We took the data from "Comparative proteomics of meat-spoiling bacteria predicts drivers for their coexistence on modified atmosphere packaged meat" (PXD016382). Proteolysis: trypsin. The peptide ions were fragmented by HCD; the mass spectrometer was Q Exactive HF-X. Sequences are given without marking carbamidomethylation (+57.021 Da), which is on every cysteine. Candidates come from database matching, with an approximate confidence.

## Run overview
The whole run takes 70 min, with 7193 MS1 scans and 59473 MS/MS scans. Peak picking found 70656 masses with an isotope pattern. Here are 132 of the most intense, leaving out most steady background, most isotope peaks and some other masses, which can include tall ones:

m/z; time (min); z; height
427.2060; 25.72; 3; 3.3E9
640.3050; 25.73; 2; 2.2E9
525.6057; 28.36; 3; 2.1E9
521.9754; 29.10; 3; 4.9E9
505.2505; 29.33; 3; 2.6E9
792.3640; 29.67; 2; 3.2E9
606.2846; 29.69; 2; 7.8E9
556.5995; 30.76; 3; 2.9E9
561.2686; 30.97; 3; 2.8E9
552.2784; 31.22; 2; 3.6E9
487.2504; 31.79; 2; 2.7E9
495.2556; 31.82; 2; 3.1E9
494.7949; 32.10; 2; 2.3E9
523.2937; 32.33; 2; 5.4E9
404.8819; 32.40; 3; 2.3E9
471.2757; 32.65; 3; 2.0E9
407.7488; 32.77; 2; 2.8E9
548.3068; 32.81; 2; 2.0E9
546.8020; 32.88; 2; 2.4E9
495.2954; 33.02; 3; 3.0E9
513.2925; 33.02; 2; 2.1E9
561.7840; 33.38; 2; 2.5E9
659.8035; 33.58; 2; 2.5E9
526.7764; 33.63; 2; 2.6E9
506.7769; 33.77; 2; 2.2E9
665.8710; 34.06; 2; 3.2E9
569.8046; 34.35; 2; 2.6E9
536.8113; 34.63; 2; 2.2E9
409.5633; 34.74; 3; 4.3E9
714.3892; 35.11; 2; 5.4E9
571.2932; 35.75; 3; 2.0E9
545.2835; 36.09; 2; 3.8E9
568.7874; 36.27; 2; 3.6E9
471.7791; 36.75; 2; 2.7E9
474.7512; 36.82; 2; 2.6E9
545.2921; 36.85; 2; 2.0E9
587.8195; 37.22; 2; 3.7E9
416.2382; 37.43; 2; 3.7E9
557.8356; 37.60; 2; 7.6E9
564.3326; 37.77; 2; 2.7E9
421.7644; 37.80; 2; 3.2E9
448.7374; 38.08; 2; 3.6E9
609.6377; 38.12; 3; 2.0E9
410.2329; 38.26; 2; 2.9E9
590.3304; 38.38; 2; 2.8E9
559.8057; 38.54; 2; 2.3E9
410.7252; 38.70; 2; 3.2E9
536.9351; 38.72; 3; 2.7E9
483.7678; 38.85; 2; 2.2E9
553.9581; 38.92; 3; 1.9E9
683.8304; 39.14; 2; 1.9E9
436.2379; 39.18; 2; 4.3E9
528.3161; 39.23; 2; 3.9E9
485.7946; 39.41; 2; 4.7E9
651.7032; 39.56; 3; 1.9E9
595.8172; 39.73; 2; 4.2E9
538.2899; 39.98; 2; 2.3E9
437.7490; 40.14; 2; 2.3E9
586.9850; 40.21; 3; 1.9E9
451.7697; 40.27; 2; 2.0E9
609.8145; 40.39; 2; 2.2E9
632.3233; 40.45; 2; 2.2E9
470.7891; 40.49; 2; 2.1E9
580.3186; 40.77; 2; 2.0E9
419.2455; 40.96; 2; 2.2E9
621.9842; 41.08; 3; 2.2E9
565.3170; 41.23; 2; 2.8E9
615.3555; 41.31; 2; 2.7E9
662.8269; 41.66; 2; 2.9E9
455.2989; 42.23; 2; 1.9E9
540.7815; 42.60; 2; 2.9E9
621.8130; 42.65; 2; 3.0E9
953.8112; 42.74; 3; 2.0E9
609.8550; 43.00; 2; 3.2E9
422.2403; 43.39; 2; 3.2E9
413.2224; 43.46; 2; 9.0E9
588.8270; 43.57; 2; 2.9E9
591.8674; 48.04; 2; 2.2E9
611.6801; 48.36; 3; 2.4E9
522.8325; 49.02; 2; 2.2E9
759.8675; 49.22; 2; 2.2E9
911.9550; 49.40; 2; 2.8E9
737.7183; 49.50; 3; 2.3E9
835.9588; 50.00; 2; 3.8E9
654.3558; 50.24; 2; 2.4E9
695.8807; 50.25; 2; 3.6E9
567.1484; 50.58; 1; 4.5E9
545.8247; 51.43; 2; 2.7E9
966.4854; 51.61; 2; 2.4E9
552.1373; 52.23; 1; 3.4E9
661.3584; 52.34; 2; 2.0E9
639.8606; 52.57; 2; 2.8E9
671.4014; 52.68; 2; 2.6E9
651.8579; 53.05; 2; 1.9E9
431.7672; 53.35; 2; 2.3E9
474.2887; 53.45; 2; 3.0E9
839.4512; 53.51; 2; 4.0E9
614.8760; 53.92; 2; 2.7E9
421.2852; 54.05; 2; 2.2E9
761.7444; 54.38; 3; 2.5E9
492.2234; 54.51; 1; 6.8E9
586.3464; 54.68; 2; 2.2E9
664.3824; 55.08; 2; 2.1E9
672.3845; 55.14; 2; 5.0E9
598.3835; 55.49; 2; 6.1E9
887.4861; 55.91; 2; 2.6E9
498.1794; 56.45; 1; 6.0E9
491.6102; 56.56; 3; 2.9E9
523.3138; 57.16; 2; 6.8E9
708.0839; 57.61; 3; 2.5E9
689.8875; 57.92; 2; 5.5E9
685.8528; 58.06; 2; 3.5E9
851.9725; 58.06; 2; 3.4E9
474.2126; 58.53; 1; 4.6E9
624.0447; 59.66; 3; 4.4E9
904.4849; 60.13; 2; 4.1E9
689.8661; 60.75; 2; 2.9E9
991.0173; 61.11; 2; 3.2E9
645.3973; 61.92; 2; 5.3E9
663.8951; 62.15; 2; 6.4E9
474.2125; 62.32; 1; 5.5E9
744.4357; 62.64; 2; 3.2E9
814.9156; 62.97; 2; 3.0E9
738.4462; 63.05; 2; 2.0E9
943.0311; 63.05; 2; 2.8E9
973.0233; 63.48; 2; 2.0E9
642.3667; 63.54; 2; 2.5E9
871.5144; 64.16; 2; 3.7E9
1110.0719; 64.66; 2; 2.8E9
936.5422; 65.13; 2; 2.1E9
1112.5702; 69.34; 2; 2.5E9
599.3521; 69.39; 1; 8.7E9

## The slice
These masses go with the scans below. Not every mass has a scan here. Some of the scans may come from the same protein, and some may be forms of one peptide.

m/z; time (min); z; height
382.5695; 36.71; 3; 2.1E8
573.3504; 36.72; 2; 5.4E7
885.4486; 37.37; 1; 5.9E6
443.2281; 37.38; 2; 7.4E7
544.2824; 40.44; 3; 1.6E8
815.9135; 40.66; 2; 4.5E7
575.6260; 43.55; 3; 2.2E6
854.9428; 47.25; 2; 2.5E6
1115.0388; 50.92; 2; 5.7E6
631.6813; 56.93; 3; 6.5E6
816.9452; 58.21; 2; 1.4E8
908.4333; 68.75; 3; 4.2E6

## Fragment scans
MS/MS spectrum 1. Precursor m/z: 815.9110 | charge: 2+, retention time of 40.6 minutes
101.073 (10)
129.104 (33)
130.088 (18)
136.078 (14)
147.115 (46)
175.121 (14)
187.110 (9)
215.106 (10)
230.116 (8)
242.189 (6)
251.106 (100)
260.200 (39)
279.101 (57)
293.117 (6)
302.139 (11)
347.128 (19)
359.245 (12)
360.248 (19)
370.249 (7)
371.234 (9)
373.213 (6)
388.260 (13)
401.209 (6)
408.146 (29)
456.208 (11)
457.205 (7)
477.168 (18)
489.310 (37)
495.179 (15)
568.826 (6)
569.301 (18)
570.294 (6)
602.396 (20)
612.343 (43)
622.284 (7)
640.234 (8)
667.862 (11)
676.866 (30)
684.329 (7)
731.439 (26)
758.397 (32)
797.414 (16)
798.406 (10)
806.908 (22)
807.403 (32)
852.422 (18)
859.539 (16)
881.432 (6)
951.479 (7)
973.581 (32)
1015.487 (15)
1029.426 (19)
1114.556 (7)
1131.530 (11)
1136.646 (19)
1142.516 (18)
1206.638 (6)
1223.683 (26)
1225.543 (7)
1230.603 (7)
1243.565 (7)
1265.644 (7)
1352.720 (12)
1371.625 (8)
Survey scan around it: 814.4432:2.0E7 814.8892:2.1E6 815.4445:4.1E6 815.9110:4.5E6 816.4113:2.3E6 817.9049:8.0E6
Fragment ions: 101.073 (Imm-Q) | 129.104 (y(1)-H2O) | 130.088 (y(1)-NH3) | 136.078 (Imm-Y) | 147.115 (y(1)) | 230.116 (int. TQ) | 242.189 (y(2)-H2O) | 251.106 (a(2)) | 260.200 (y(2)) | 279.101 (b(2)) | 293.117 (int. YE) | 370.249 (y(3)-H2O) | 371.234 (y(3)-NH3) | 388.260 (y(3)) | 408.146 (b(3)) | 477.168 (b(4)-H2O) | 489.310 (y(4)) | 495.179 (b(4)) | 568.826 (y(9)²⁺) | 602.396 (y(5)) | 612.343 (y(10)²⁺) | 622.284 (b(10)²⁺) | 640.234 (b(5)-H2O) | 667.862 (y(11)-H2O²⁺) | 676.866 (y(11)²⁺) | 731.439 (y(6)) | 758.397 (y(12)²⁺) | 806.908 (precursor-H2O²⁺) | 807.403 (precursor-NH3²⁺) | 859.539 (y(7)) | 973.581 (y(8)) | 1029.426 (b(8)) | 1136.646 (y(9)) | 1142.516 (b(9)) | 1223.683 (y(10)) | 1225.543 (b(10)-H2O) | 1243.565 (b(10)) | 1352.720 (y(11)) | 1371.625 (b(11))
Call: DYESYNKEITQLK
Reliability: leaning, 65%
Alternatives: DYESYNKELTQLK (doubtful, 30%)
Protein: Cell cycle protein GpsB (gpsB, A0A2R8A0F2)

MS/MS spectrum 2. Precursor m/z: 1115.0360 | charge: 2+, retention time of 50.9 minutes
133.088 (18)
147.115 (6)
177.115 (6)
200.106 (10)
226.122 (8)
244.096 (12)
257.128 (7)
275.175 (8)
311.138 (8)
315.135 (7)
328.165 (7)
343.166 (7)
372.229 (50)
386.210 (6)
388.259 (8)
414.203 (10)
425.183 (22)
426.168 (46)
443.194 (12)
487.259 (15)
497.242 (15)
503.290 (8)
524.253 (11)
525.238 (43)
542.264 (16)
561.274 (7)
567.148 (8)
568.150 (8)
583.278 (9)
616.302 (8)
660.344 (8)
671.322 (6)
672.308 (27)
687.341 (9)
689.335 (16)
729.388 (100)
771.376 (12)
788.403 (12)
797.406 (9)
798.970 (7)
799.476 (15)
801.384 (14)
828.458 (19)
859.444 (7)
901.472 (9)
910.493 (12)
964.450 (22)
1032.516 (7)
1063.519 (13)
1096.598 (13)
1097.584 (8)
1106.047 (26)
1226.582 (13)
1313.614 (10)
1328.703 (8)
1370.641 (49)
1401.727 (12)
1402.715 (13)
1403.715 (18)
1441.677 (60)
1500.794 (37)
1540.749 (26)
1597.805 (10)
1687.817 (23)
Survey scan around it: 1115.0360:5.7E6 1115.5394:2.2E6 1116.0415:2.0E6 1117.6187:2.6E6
Fragment ions: 147.115 (y(1)) | 200.106 (b(2)) | 226.122 (int. PQ) | 244.096 (int. GAD) | 257.128 (b(3)) | 275.175 (y(2)) | 311.138 (b(4)-NH3) | 315.135 (int. NAE) | 328.165 (b(4)) | 343.166 (int. GADV) | 372.229 (y(3)) | 425.183 (b(5)-H2O) | 426.168 (b(5)-NH3) | 443.194 (b(5)) | 487.259 (y(4)) | 524.253 (b(6)-H2O) | 525.238 (b(6)-NH3) | 542.264 (b(6)) | 616.302 (y(5)) | 671.322 (b(7)-H2O) | 672.308 (b(7)-NH3) | 687.341 (y(6)) | 689.335 (b(7)) | 771.376 (b(8)-NH3) | 788.403 (b(8)) | 801.384 (y(7)) | 859.444 (b(9)) | 964.450 (y(8)) | 1063.519 (y(9)) | 1226.582 (y(10)) | 1313.614 (y(11)) | 1370.641 (y(12)) | 1441.677 (y(13)) | 1540.749 (y(14)) | 1687.817 (y(15))
Call: QAGADVFVAGSYVYNAEDPQK
Reliability: fairly confident, 90%
Protein: Ribulose-phosphate 3-epimerase (rpe, A0A2R8A0M6)
Another precursor seems to contribute: KLDETQSVMQQIVPEDLQK [z=2] - 388.259 (y(3)) | 503.290 (y(4)) | 729.388 (y(6)) | 828.458 (y(7)) | 901.472 (b(8)) | 1032.516 (b(9)) | 1328.703 (y(11)) | 1401.727 (b(12)) | 1500.794 (b(13))

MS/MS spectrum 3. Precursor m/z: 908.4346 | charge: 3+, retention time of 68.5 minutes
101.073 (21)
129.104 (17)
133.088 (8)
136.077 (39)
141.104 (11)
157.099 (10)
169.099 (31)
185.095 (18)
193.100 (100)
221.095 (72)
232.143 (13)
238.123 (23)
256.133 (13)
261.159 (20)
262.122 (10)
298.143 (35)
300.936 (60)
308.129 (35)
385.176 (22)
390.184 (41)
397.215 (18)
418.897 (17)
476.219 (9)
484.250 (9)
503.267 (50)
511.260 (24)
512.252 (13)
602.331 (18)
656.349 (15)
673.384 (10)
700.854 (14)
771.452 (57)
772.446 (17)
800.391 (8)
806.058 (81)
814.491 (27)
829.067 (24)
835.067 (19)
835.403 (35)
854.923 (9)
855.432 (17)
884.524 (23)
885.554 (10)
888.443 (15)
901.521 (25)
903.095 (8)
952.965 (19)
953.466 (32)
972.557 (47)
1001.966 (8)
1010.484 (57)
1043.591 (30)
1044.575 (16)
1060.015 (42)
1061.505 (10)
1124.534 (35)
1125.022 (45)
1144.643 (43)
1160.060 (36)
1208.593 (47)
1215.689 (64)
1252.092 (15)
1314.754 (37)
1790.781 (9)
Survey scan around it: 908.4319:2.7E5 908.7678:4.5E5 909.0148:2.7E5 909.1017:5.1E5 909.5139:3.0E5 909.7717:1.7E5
Fragment ions: 129.104 (y(1)-H2O) | 136.077 (Imm-Y) | 193.100 (a(2)) | 221.095 (b(2)) | 256.133 (y(4)²⁺) | 261.159 (y(2)) | 298.143 (int. PAE) | 308.129 (b(3)) | 385.176 (int. SPAE) | 397.215 (int. PAEV) | 476.219 (b(5)) | 511.260 (y(4)) | 700.854 (y(11)²⁺) | 806.058 (y(20)³⁺) | 835.067 (y(21)³⁺) | 835.403 (y(21)³⁺ 13C) | 888.443 (y(14)²⁺) | 952.965 (y(15)²⁺) | 953.466 (y(15)²⁺ 13C) | 1001.966 (y(16)-NH3²⁺) | 1010.484 (y(16)²⁺) | 1060.015 (y(17)²⁺) | 1124.534 (y(18)²⁺) | 1160.060 (y(19)²⁺) | 1208.593 (y(20)²⁺) | 1252.092 (y(21)²⁺)
Call: GYSPAEVDEFLDNVIRDYESYNK
Reliability: confident, 99%
Protein: Cell cycle protein GpsB (gpsB, A0A2R8A0F2)

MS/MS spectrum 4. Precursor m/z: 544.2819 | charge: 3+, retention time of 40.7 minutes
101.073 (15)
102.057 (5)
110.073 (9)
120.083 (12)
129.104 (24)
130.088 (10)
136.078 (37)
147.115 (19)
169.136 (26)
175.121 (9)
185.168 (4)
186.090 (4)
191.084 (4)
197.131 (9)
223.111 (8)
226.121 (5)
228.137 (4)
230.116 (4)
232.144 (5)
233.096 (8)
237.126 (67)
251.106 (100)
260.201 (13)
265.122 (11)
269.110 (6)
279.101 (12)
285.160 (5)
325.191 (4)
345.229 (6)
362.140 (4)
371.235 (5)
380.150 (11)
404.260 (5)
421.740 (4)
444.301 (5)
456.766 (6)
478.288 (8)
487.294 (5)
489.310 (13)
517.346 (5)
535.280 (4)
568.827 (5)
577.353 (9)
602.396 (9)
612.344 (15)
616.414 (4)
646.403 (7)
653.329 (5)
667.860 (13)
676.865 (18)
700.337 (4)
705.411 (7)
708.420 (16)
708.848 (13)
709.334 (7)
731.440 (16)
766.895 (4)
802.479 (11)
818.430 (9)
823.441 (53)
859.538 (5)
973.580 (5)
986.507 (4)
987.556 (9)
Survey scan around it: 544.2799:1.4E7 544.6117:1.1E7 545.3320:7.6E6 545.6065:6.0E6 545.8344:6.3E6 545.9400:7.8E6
Fragment ions: 101.073 (Imm-Q) | 102.057 (Imm-E) | 129.104 (y(1)-H2O) | 130.088 (y(1)-NH3) | 136.078 (Imm-Y) | 147.115 (y(1)) | 230.116 (int. TQ) | 251.106 (a(2)) | 260.201 (y(2)) | 279.101 (b(2)) | 371.235 (y(3)-NH3) | 380.150 (a(3)) | 478.288 (y(8)-H2O²⁺) | 487.294 (y(8)²⁺) | 489.310 (y(4)) | 568.827 (y(9)²⁺) | 602.396 (y(5)) | 612.344 (y(10)²⁺) | 667.860 (y(11)-H2O²⁺) | 676.865 (y(11)²⁺) | 731.440 (y(6)) | 859.538 (y(7)) | 973.580 (y(8))
Call: DYESYNKEITQLK
Reliability: tentative, 60%
Alternatives: DYESYNKELTQLK (doubtful, 30%)
Protein: Cell cycle protein GpsB (gpsB, A0A2R8A0F2)
Another precursor seems to contribute: VGQADVLSAVK [z=2] - 285.160 (b(3)) | 616.414 (y(6)) | 802.479 (y(8)) | 987.556 (y(10))

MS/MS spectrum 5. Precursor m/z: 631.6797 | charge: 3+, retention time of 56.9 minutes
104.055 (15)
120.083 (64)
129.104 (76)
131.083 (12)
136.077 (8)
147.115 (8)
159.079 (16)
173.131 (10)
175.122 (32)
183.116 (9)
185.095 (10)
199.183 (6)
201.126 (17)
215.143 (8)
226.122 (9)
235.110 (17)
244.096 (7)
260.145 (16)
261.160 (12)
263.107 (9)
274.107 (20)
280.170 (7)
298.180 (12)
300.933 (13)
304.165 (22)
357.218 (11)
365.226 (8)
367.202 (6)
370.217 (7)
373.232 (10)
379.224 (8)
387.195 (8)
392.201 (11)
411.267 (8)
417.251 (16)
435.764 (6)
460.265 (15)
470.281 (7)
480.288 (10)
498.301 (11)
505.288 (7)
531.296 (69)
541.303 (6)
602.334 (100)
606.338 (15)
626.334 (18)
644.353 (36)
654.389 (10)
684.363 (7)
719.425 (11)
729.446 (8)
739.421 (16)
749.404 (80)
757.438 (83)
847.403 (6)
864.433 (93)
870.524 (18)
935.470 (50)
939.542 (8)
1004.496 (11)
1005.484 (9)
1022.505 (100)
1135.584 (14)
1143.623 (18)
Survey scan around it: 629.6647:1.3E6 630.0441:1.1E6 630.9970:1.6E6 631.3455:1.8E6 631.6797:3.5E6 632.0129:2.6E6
Fragment ions: 104.055 (Imm-M) | 120.083 (Imm-F) | 131.083 (int. SA-CO) | 159.079 (int. SA) | 173.131 (int. IS-CO) | 175.122 (y(1)) | 183.116 (int. IS-H2O) | 185.095 (int. SP) | 201.126 (int. IS) | 235.110 (int. DF-CO) | 260.145 (b(2)) | 263.107 (int. DF) | 274.107 (int. SAD) | 280.170 (int. ISP-H2O) | 298.180 (int. ISP) | 304.165 (y(2)) | 370.217 (b(7)-H2O²⁺) | 373.232 (b(3)) | 379.224 (b(7)²⁺) | 387.195 (int. LSAD) | 411.267 (int. PSIL) | 417.251 (y(3)) | 435.764 (b(8)²⁺) | 460.265 (b(4)) | 470.281 (b(9)-H2O²⁺) | 498.301 (int. PSILS) | 531.296 (y(4)) | 602.334 (y(5)) | 644.353 (b(6)) | 729.446 (a(7)) | 739.421 (b(7)-H2O) | 749.404 (y(6)) | 757.438 (b(7)) | 847.403 (y(7)-NH3) | 864.433 (y(7)) | 870.524 (b(8)) | 935.470 (y(8)) | 939.542 (b(9)-H2O) | 1004.496 (y(9)-H2O) | 1005.484 (y(9)-NH3) | 1022.505 (y(9)) | 1135.584 (y(10)) | 1143.623 (b(11))
Call: MKISPSILSADFANLER selected as M+1
Reliability: confident, 99%
Protein: Ribulose-phosphate 3-epimerase (rpe, A0A2R8A0M6)

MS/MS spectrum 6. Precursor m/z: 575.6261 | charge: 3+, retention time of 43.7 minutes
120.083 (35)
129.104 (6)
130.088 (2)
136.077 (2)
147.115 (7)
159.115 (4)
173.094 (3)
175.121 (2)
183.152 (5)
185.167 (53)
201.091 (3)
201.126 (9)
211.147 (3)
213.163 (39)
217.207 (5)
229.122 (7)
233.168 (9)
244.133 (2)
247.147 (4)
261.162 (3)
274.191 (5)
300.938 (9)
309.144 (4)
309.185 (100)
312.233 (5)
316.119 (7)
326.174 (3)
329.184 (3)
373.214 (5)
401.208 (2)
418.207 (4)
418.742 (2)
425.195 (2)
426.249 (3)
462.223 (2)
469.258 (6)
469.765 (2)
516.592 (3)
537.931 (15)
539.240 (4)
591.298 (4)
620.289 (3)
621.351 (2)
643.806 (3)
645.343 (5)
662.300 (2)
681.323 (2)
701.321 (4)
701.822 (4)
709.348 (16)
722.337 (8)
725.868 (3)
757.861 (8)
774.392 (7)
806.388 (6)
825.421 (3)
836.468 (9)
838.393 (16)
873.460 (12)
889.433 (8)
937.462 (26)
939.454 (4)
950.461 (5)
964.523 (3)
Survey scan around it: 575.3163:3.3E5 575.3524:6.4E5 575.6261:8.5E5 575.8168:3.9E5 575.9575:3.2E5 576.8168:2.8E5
Fragment ions: 129.104 (y(1)-H2O) | 130.088 (y(1)-NH3) | 147.115 (y(1)) | 183.152 (a(2)) | 211.147 (b(2)) | 244.133 (y(4)²⁺) | 373.214 (y(3)) | 537.931 (y(13)³⁺) | 643.806 (y(10)²⁺) | 701.321 (y(11)²⁺) | 701.822 (y(11)²⁺ 13C) | 725.868 (y(12)-CH4SO²⁺) | 757.861 (y(12)²⁺) | 774.392 (y(13)-CH4SO²⁺) | 806.388 (y(13)²⁺)
Call: LPLDCHLM(ox)IENPEK
Reliability: fairly confident, 90%
Protein: Ribulose-phosphate 3-epimerase (rpe, A0A2R8A0M6)
Another precursor seems to contribute: VIVEGINM(ox)MK [z=2] - 213.163 (b(2)) | 312.233 (b(3)) | 425.195 (y(3)) | 539.240 (y(4)) | 709.348 (y(6)) | 838.393 (y(7)) | 937.462 (y(8))

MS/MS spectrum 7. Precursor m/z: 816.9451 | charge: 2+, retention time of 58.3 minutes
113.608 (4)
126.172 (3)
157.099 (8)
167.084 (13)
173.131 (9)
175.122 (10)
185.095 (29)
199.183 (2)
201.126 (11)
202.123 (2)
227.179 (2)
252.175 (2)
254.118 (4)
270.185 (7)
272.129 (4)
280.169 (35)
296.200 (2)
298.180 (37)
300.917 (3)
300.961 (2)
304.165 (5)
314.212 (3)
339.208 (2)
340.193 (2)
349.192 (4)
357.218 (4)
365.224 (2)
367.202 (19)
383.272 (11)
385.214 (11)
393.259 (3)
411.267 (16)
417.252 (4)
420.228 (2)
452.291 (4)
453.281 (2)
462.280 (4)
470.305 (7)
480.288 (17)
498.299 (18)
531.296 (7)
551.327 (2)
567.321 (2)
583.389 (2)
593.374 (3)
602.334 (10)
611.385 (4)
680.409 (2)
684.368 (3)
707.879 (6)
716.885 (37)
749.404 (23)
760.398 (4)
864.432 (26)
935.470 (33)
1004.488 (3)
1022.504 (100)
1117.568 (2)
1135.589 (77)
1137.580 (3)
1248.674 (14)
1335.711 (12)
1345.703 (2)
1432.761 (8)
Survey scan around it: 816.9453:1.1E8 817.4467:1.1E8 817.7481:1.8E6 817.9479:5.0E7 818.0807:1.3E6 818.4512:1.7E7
Fragment ions: 157.099 (int. SP-CO) | 167.084 (int. SP-H2O) | 173.131 (a(2)) | 175.122 (y(1)) | 185.095 (int. SP) | 199.183 (int. IL-CO) | 201.126 (b(2)) | 227.179 (int. IL) | 254.118 (int. SPS-H2O) | 270.185 (a(3)) | 272.129 (int. SPS) | 280.169 (b(3)-H2O) | 296.200 (int. SIL-H2O) | 298.180 (b(3)) | 304.165 (y(2)) | 314.212 (int. SIL) | 357.218 (a(4)) | 367.202 (b(4)-H2O) | 385.214 (b(4)) | 411.267 (int. PSIL) | 417.252 (y(3)) | 470.305 (a(5)) | 480.288 (b(5)-H2O) | 498.299 (b(5)) | 531.296 (y(4)) | 583.389 (a(6)) | 593.374 (b(6)-H2O) | 602.334 (y(5)) | 611.385 (b(6)) | 680.409 (b(7)-H2O) | 707.879 (y(13)-H2O²⁺) | 716.885 (y(13)²⁺) | 749.404 (y(6)) | 760.398 (y(14)²⁺) | 864.432 (y(7)) | 935.470 (y(8)) | 1004.488 (y(9)-H2O) | 1022.504 (y(9)) | 1117.568 (y(10)-H2O) | 1135.589 (y(10)) | 1248.674 (y(11)) | 1335.711 (y(12)) | 1432.761 (y(13))
Call: ISPSILSADFANLER
Reliability: confident, 99%
Protein: Ribulose-phosphate 3-epimerase (rpe, A0A2R8A0M6)

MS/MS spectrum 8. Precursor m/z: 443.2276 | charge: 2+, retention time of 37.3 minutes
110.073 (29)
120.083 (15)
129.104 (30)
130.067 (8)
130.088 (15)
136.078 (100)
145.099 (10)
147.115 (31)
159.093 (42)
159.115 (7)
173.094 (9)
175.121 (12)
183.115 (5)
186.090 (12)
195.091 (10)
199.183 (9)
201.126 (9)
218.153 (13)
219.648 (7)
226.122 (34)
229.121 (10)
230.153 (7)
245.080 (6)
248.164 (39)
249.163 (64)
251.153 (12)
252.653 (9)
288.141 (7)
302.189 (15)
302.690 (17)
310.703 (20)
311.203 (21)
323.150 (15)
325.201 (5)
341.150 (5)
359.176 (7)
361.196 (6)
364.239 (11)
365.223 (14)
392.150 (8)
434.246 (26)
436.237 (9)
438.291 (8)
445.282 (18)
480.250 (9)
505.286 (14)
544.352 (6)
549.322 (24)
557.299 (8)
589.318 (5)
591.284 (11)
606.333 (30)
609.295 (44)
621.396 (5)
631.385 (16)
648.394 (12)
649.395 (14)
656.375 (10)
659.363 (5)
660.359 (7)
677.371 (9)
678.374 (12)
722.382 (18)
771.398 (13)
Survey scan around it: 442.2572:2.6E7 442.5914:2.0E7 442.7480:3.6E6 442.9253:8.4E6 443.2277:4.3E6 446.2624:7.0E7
Fragment ions: 120.083 (Imm-F) | 129.104 (y(1)-H2O) | 130.088 (y(1)-NH3) | 136.078 (Imm-Y) | 147.115 (y(1)) | 201.126 (y(2)-NH3) | 218.153 (y(2)) | 249.163 (a(2)) | 365.223 (y(3)) | 392.150 (int. EDF) | 480.250 (y(4)) | 591.284 (y(5)-H2O) | 609.295 (y(5)) | 722.382 (y(6))
Call: YIEDFAK
Reliability: confident, 99%
Protein: Ribulose-phosphate 3-epimerase (rpe, A0A2R8A0M6)
Another precursor seems to contribute: LLHGQVATAWTK [z=3] - 248.164 (y(2)) | 364.239 (b(3)) | 434.246 (y(3)) | 505.286 (y(4)) | 549.322 (b(5)) | 606.333 (y(5)) | 648.394 (b(6)) | 677.371 (y(6))

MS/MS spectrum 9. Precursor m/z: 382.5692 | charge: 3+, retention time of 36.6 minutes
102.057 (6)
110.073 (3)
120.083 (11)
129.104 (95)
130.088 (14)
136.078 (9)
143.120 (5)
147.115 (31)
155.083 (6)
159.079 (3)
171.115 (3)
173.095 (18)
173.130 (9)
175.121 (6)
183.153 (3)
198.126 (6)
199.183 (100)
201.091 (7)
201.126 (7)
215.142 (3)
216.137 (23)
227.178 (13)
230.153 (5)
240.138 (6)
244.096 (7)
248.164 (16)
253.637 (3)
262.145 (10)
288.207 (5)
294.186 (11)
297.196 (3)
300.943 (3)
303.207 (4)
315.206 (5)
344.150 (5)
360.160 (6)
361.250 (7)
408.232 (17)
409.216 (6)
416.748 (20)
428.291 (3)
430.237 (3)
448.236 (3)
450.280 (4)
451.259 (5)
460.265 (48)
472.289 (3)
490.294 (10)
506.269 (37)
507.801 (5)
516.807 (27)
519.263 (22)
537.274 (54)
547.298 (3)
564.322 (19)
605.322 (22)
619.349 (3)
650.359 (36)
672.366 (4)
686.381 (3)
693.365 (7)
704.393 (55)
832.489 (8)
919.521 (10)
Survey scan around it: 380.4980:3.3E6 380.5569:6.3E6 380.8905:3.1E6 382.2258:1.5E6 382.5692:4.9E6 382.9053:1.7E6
Fragment ions: 102.057 (Imm-E) | 129.104 (y(1)-H2O) | 130.088 (y(1)-NH3) | 147.115 (y(1)) | 173.130 (int. LS-CO) | 198.126 (int. SK-H2O) | 199.183 (a(2)) | 201.126 (int. LS) | 215.142 (int. LT) | 216.137 (int. SK) | 227.178 (b(2)) | 230.153 (y(2)-H2O) | 248.164 (y(2)) | 297.196 (int. SKV-H2O) | 315.206 (int. SKV) | 344.150 (int. VDE) | 361.250 (y(3)) | 408.232 (y(7)-NH3²⁺) | 416.748 (y(7)²⁺) | 428.291 (int. LSKV) | 430.237 (int. SKVD) | 451.259 (y(8)-H2O²⁺) | 460.265 (y(8)²⁺) | 490.294 (y(4)) | 507.801 (y(9)-H2O²⁺) | 516.807 (y(9)²⁺) | 605.322 (y(5)) | 686.381 (y(6)-H2O) | 704.393 (y(6)) | 832.489 (y(7)) | 919.521 (y(8))
Call: LLSKVDELTK
Reliability: confident, 99%
Protein: Cell cycle protein GpsB (gpsB, A0A2R8A0F2)

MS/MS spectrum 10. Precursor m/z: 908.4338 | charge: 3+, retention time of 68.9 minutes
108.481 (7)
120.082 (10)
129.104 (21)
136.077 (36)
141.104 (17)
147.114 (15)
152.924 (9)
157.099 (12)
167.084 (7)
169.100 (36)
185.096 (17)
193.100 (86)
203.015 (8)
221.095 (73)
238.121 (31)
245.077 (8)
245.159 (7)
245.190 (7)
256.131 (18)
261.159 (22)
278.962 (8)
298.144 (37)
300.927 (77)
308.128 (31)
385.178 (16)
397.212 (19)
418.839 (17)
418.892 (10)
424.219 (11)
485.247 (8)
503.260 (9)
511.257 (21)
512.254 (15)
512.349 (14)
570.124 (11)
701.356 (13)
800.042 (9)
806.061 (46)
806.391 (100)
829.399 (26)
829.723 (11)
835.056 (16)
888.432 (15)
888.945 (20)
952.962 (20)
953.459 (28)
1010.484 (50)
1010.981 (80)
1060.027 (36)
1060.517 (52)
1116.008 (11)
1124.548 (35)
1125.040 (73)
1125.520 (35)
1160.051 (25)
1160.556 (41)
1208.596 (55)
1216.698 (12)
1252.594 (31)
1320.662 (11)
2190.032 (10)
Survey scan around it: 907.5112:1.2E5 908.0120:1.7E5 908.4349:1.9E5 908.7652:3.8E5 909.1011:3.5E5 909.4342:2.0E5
The same precursor as scan 3 and at about the same time. The peaks in common include that scan's y(14)²⁺, y(15)²⁺, y(16)²⁺, y(17)²⁺, y(18)²⁺, y(19)²⁺, y(20)²⁺ and y(20)³⁺.
Fragment ions: 120.082 (Imm-F) | 129.104 (y(1)-H2O) | 136.077 (Imm-Y) | 147.114 (y(1)) | 193.100 (a(2)) | 221.095 (b(2)) | 256.131 (y(4)²⁺) | 261.159 (y(2)) | 298.144 (int. PAE) | 308.128 (b(3)) | 385.178 (int. SPAE) | 397.212 (int. PAEV) | 424.219 (y(3)) | 511.257 (y(4)) | 806.061 (y(20)³⁺) | 806.391 (y(13)-NH3²⁺) | 888.432 (y(14)²⁺) | 952.962 (y(15)²⁺) | 953.459 (y(15)²⁺ 13C) | 1010.484 (y(16)²⁺) | 1010.981 (y(16)²⁺ 13C) | 1060.027 (y(17)²⁺) | 1116.008 (y(18)-NH3²⁺) | 1124.548 (y(18)²⁺) | 1125.040 (y(18)²⁺ 13C) | 1160.051 (y(19)²⁺) | 1160.556 (y(19)²⁺ 13C) | 1208.596 (y(20)²⁺)
Call: GYSPAEVDEFLDNVIRDYESYNK
Reliability: fairly confident, 90%
Protein: Cell cycle protein GpsB (gpsB, A0A2R8A0F2)

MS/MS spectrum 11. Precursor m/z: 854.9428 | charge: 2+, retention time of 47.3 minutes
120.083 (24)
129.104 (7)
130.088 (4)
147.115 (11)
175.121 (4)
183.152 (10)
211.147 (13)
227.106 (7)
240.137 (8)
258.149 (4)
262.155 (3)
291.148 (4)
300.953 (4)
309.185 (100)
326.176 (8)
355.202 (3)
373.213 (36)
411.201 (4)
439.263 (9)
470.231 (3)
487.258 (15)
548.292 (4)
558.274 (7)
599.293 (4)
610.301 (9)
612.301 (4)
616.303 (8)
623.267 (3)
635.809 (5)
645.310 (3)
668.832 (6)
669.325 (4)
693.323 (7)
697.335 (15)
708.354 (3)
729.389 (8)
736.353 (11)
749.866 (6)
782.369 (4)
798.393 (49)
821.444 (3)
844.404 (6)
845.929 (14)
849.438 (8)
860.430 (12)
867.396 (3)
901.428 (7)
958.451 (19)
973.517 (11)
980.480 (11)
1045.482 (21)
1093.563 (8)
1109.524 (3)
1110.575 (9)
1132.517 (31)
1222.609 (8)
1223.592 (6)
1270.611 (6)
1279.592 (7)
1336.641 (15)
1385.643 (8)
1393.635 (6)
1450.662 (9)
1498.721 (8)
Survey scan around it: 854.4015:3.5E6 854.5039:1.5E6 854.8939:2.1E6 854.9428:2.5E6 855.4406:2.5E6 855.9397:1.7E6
Compared with scan 6, this peptide measures about 15.99 Da lighter. Shared peaks include scan 6's b(2), y(1) and y(3). Moved by the same mass, divided by the ion's charge: scan 6's y(10)²⁺ to 635.809, y(11)²⁺ to 693.323, y(12)²⁺ to 749.866, y(13)²⁺ to 798.393.
Fragment ions: 129.104 (y(1)-H2O) | 130.088 (y(1)-NH3) | 147.115 (y(1)) | 183.152 (a(2)) | 211.147 (b(2)) | 227.106 (int. PE) | 258.149 (y(2)-H2O) | 326.176 (int. PLD) | 355.202 (y(3)-H2O) | 373.213 (y(3)) | 439.263 (b(4)) | 470.231 (y(4)-NH3) | 487.258 (y(4)) | 599.293 (b(5)) | 616.303 (y(5)) | 623.267 (int. PLDCH) | 635.809 (y(10)²⁺) | 668.832 (b(11)²⁺) | 693.323 (y(11)²⁺) | 708.354 (b(12)-H2O²⁺) | 729.389 (y(6)) | 736.353 (b(6)) | 749.866 (y(12)²⁺) | 798.393 (y(13)²⁺) | 821.444 (a(7)) | 845.929 (precursor-H2O²⁺) | 849.438 (b(7)) | 860.430 (y(7)) | 973.517 (y(8)) | 980.480 (b(8)) | 1093.563 (b(9)) | 1110.575 (y(9)) | 1222.609 (b(10)) | 1270.611 (y(10)) | 1385.643 (y(11)) | 1498.721 (y(12))
Call: LPLDCHLMIENPEK
Reliability: fairly confident, 90%
Protein: Ribulose-phosphate 3-epimerase (rpe, A0A2R8A0M6)

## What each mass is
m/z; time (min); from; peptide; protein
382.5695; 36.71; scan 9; LLSKVDELTK; gpsB
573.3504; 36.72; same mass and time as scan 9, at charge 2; LLSKVDELTK; gpsB
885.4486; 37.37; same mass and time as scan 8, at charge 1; YIEDFAK; rpe
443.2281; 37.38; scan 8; YIEDFAK; rpe
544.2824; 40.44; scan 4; DYESYNKEITQLK (I or L uncertain); gpsB
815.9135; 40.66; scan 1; DYESYNKEITQLK (I or L uncertain); gpsB
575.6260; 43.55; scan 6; LPLDCHLM(ox)IENPEK; rpe
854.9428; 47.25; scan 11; LPLDCHLMIENPEK; rpe
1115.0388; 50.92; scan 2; QAGADVFVAGSYVYNAEDPQK; rpe
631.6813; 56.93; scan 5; MKISPSILSADFANLER selected as M+1; rpe
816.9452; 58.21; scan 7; ISPSILSADFANLER; rpe
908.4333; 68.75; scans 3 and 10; GYSPAEVDEFLDNVIRDYESYNK; gpsB

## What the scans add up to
- Scans 1, 3, 4, 9 and 10: 3 peptides of Cell cycle protein GpsB (gpsB, A0A2R8A0F2). These scans cover residues 22-50 and 56-65 of its 109 residues.
- Scans 2, 5, 6, 7, 8 and 11: 5 peptides of Ribulose-phosphate 3-epimerase (rpe, A0A2R8A0M6). These scans cover residues 1-17, 59-79 and 186-206 of its 217 residues.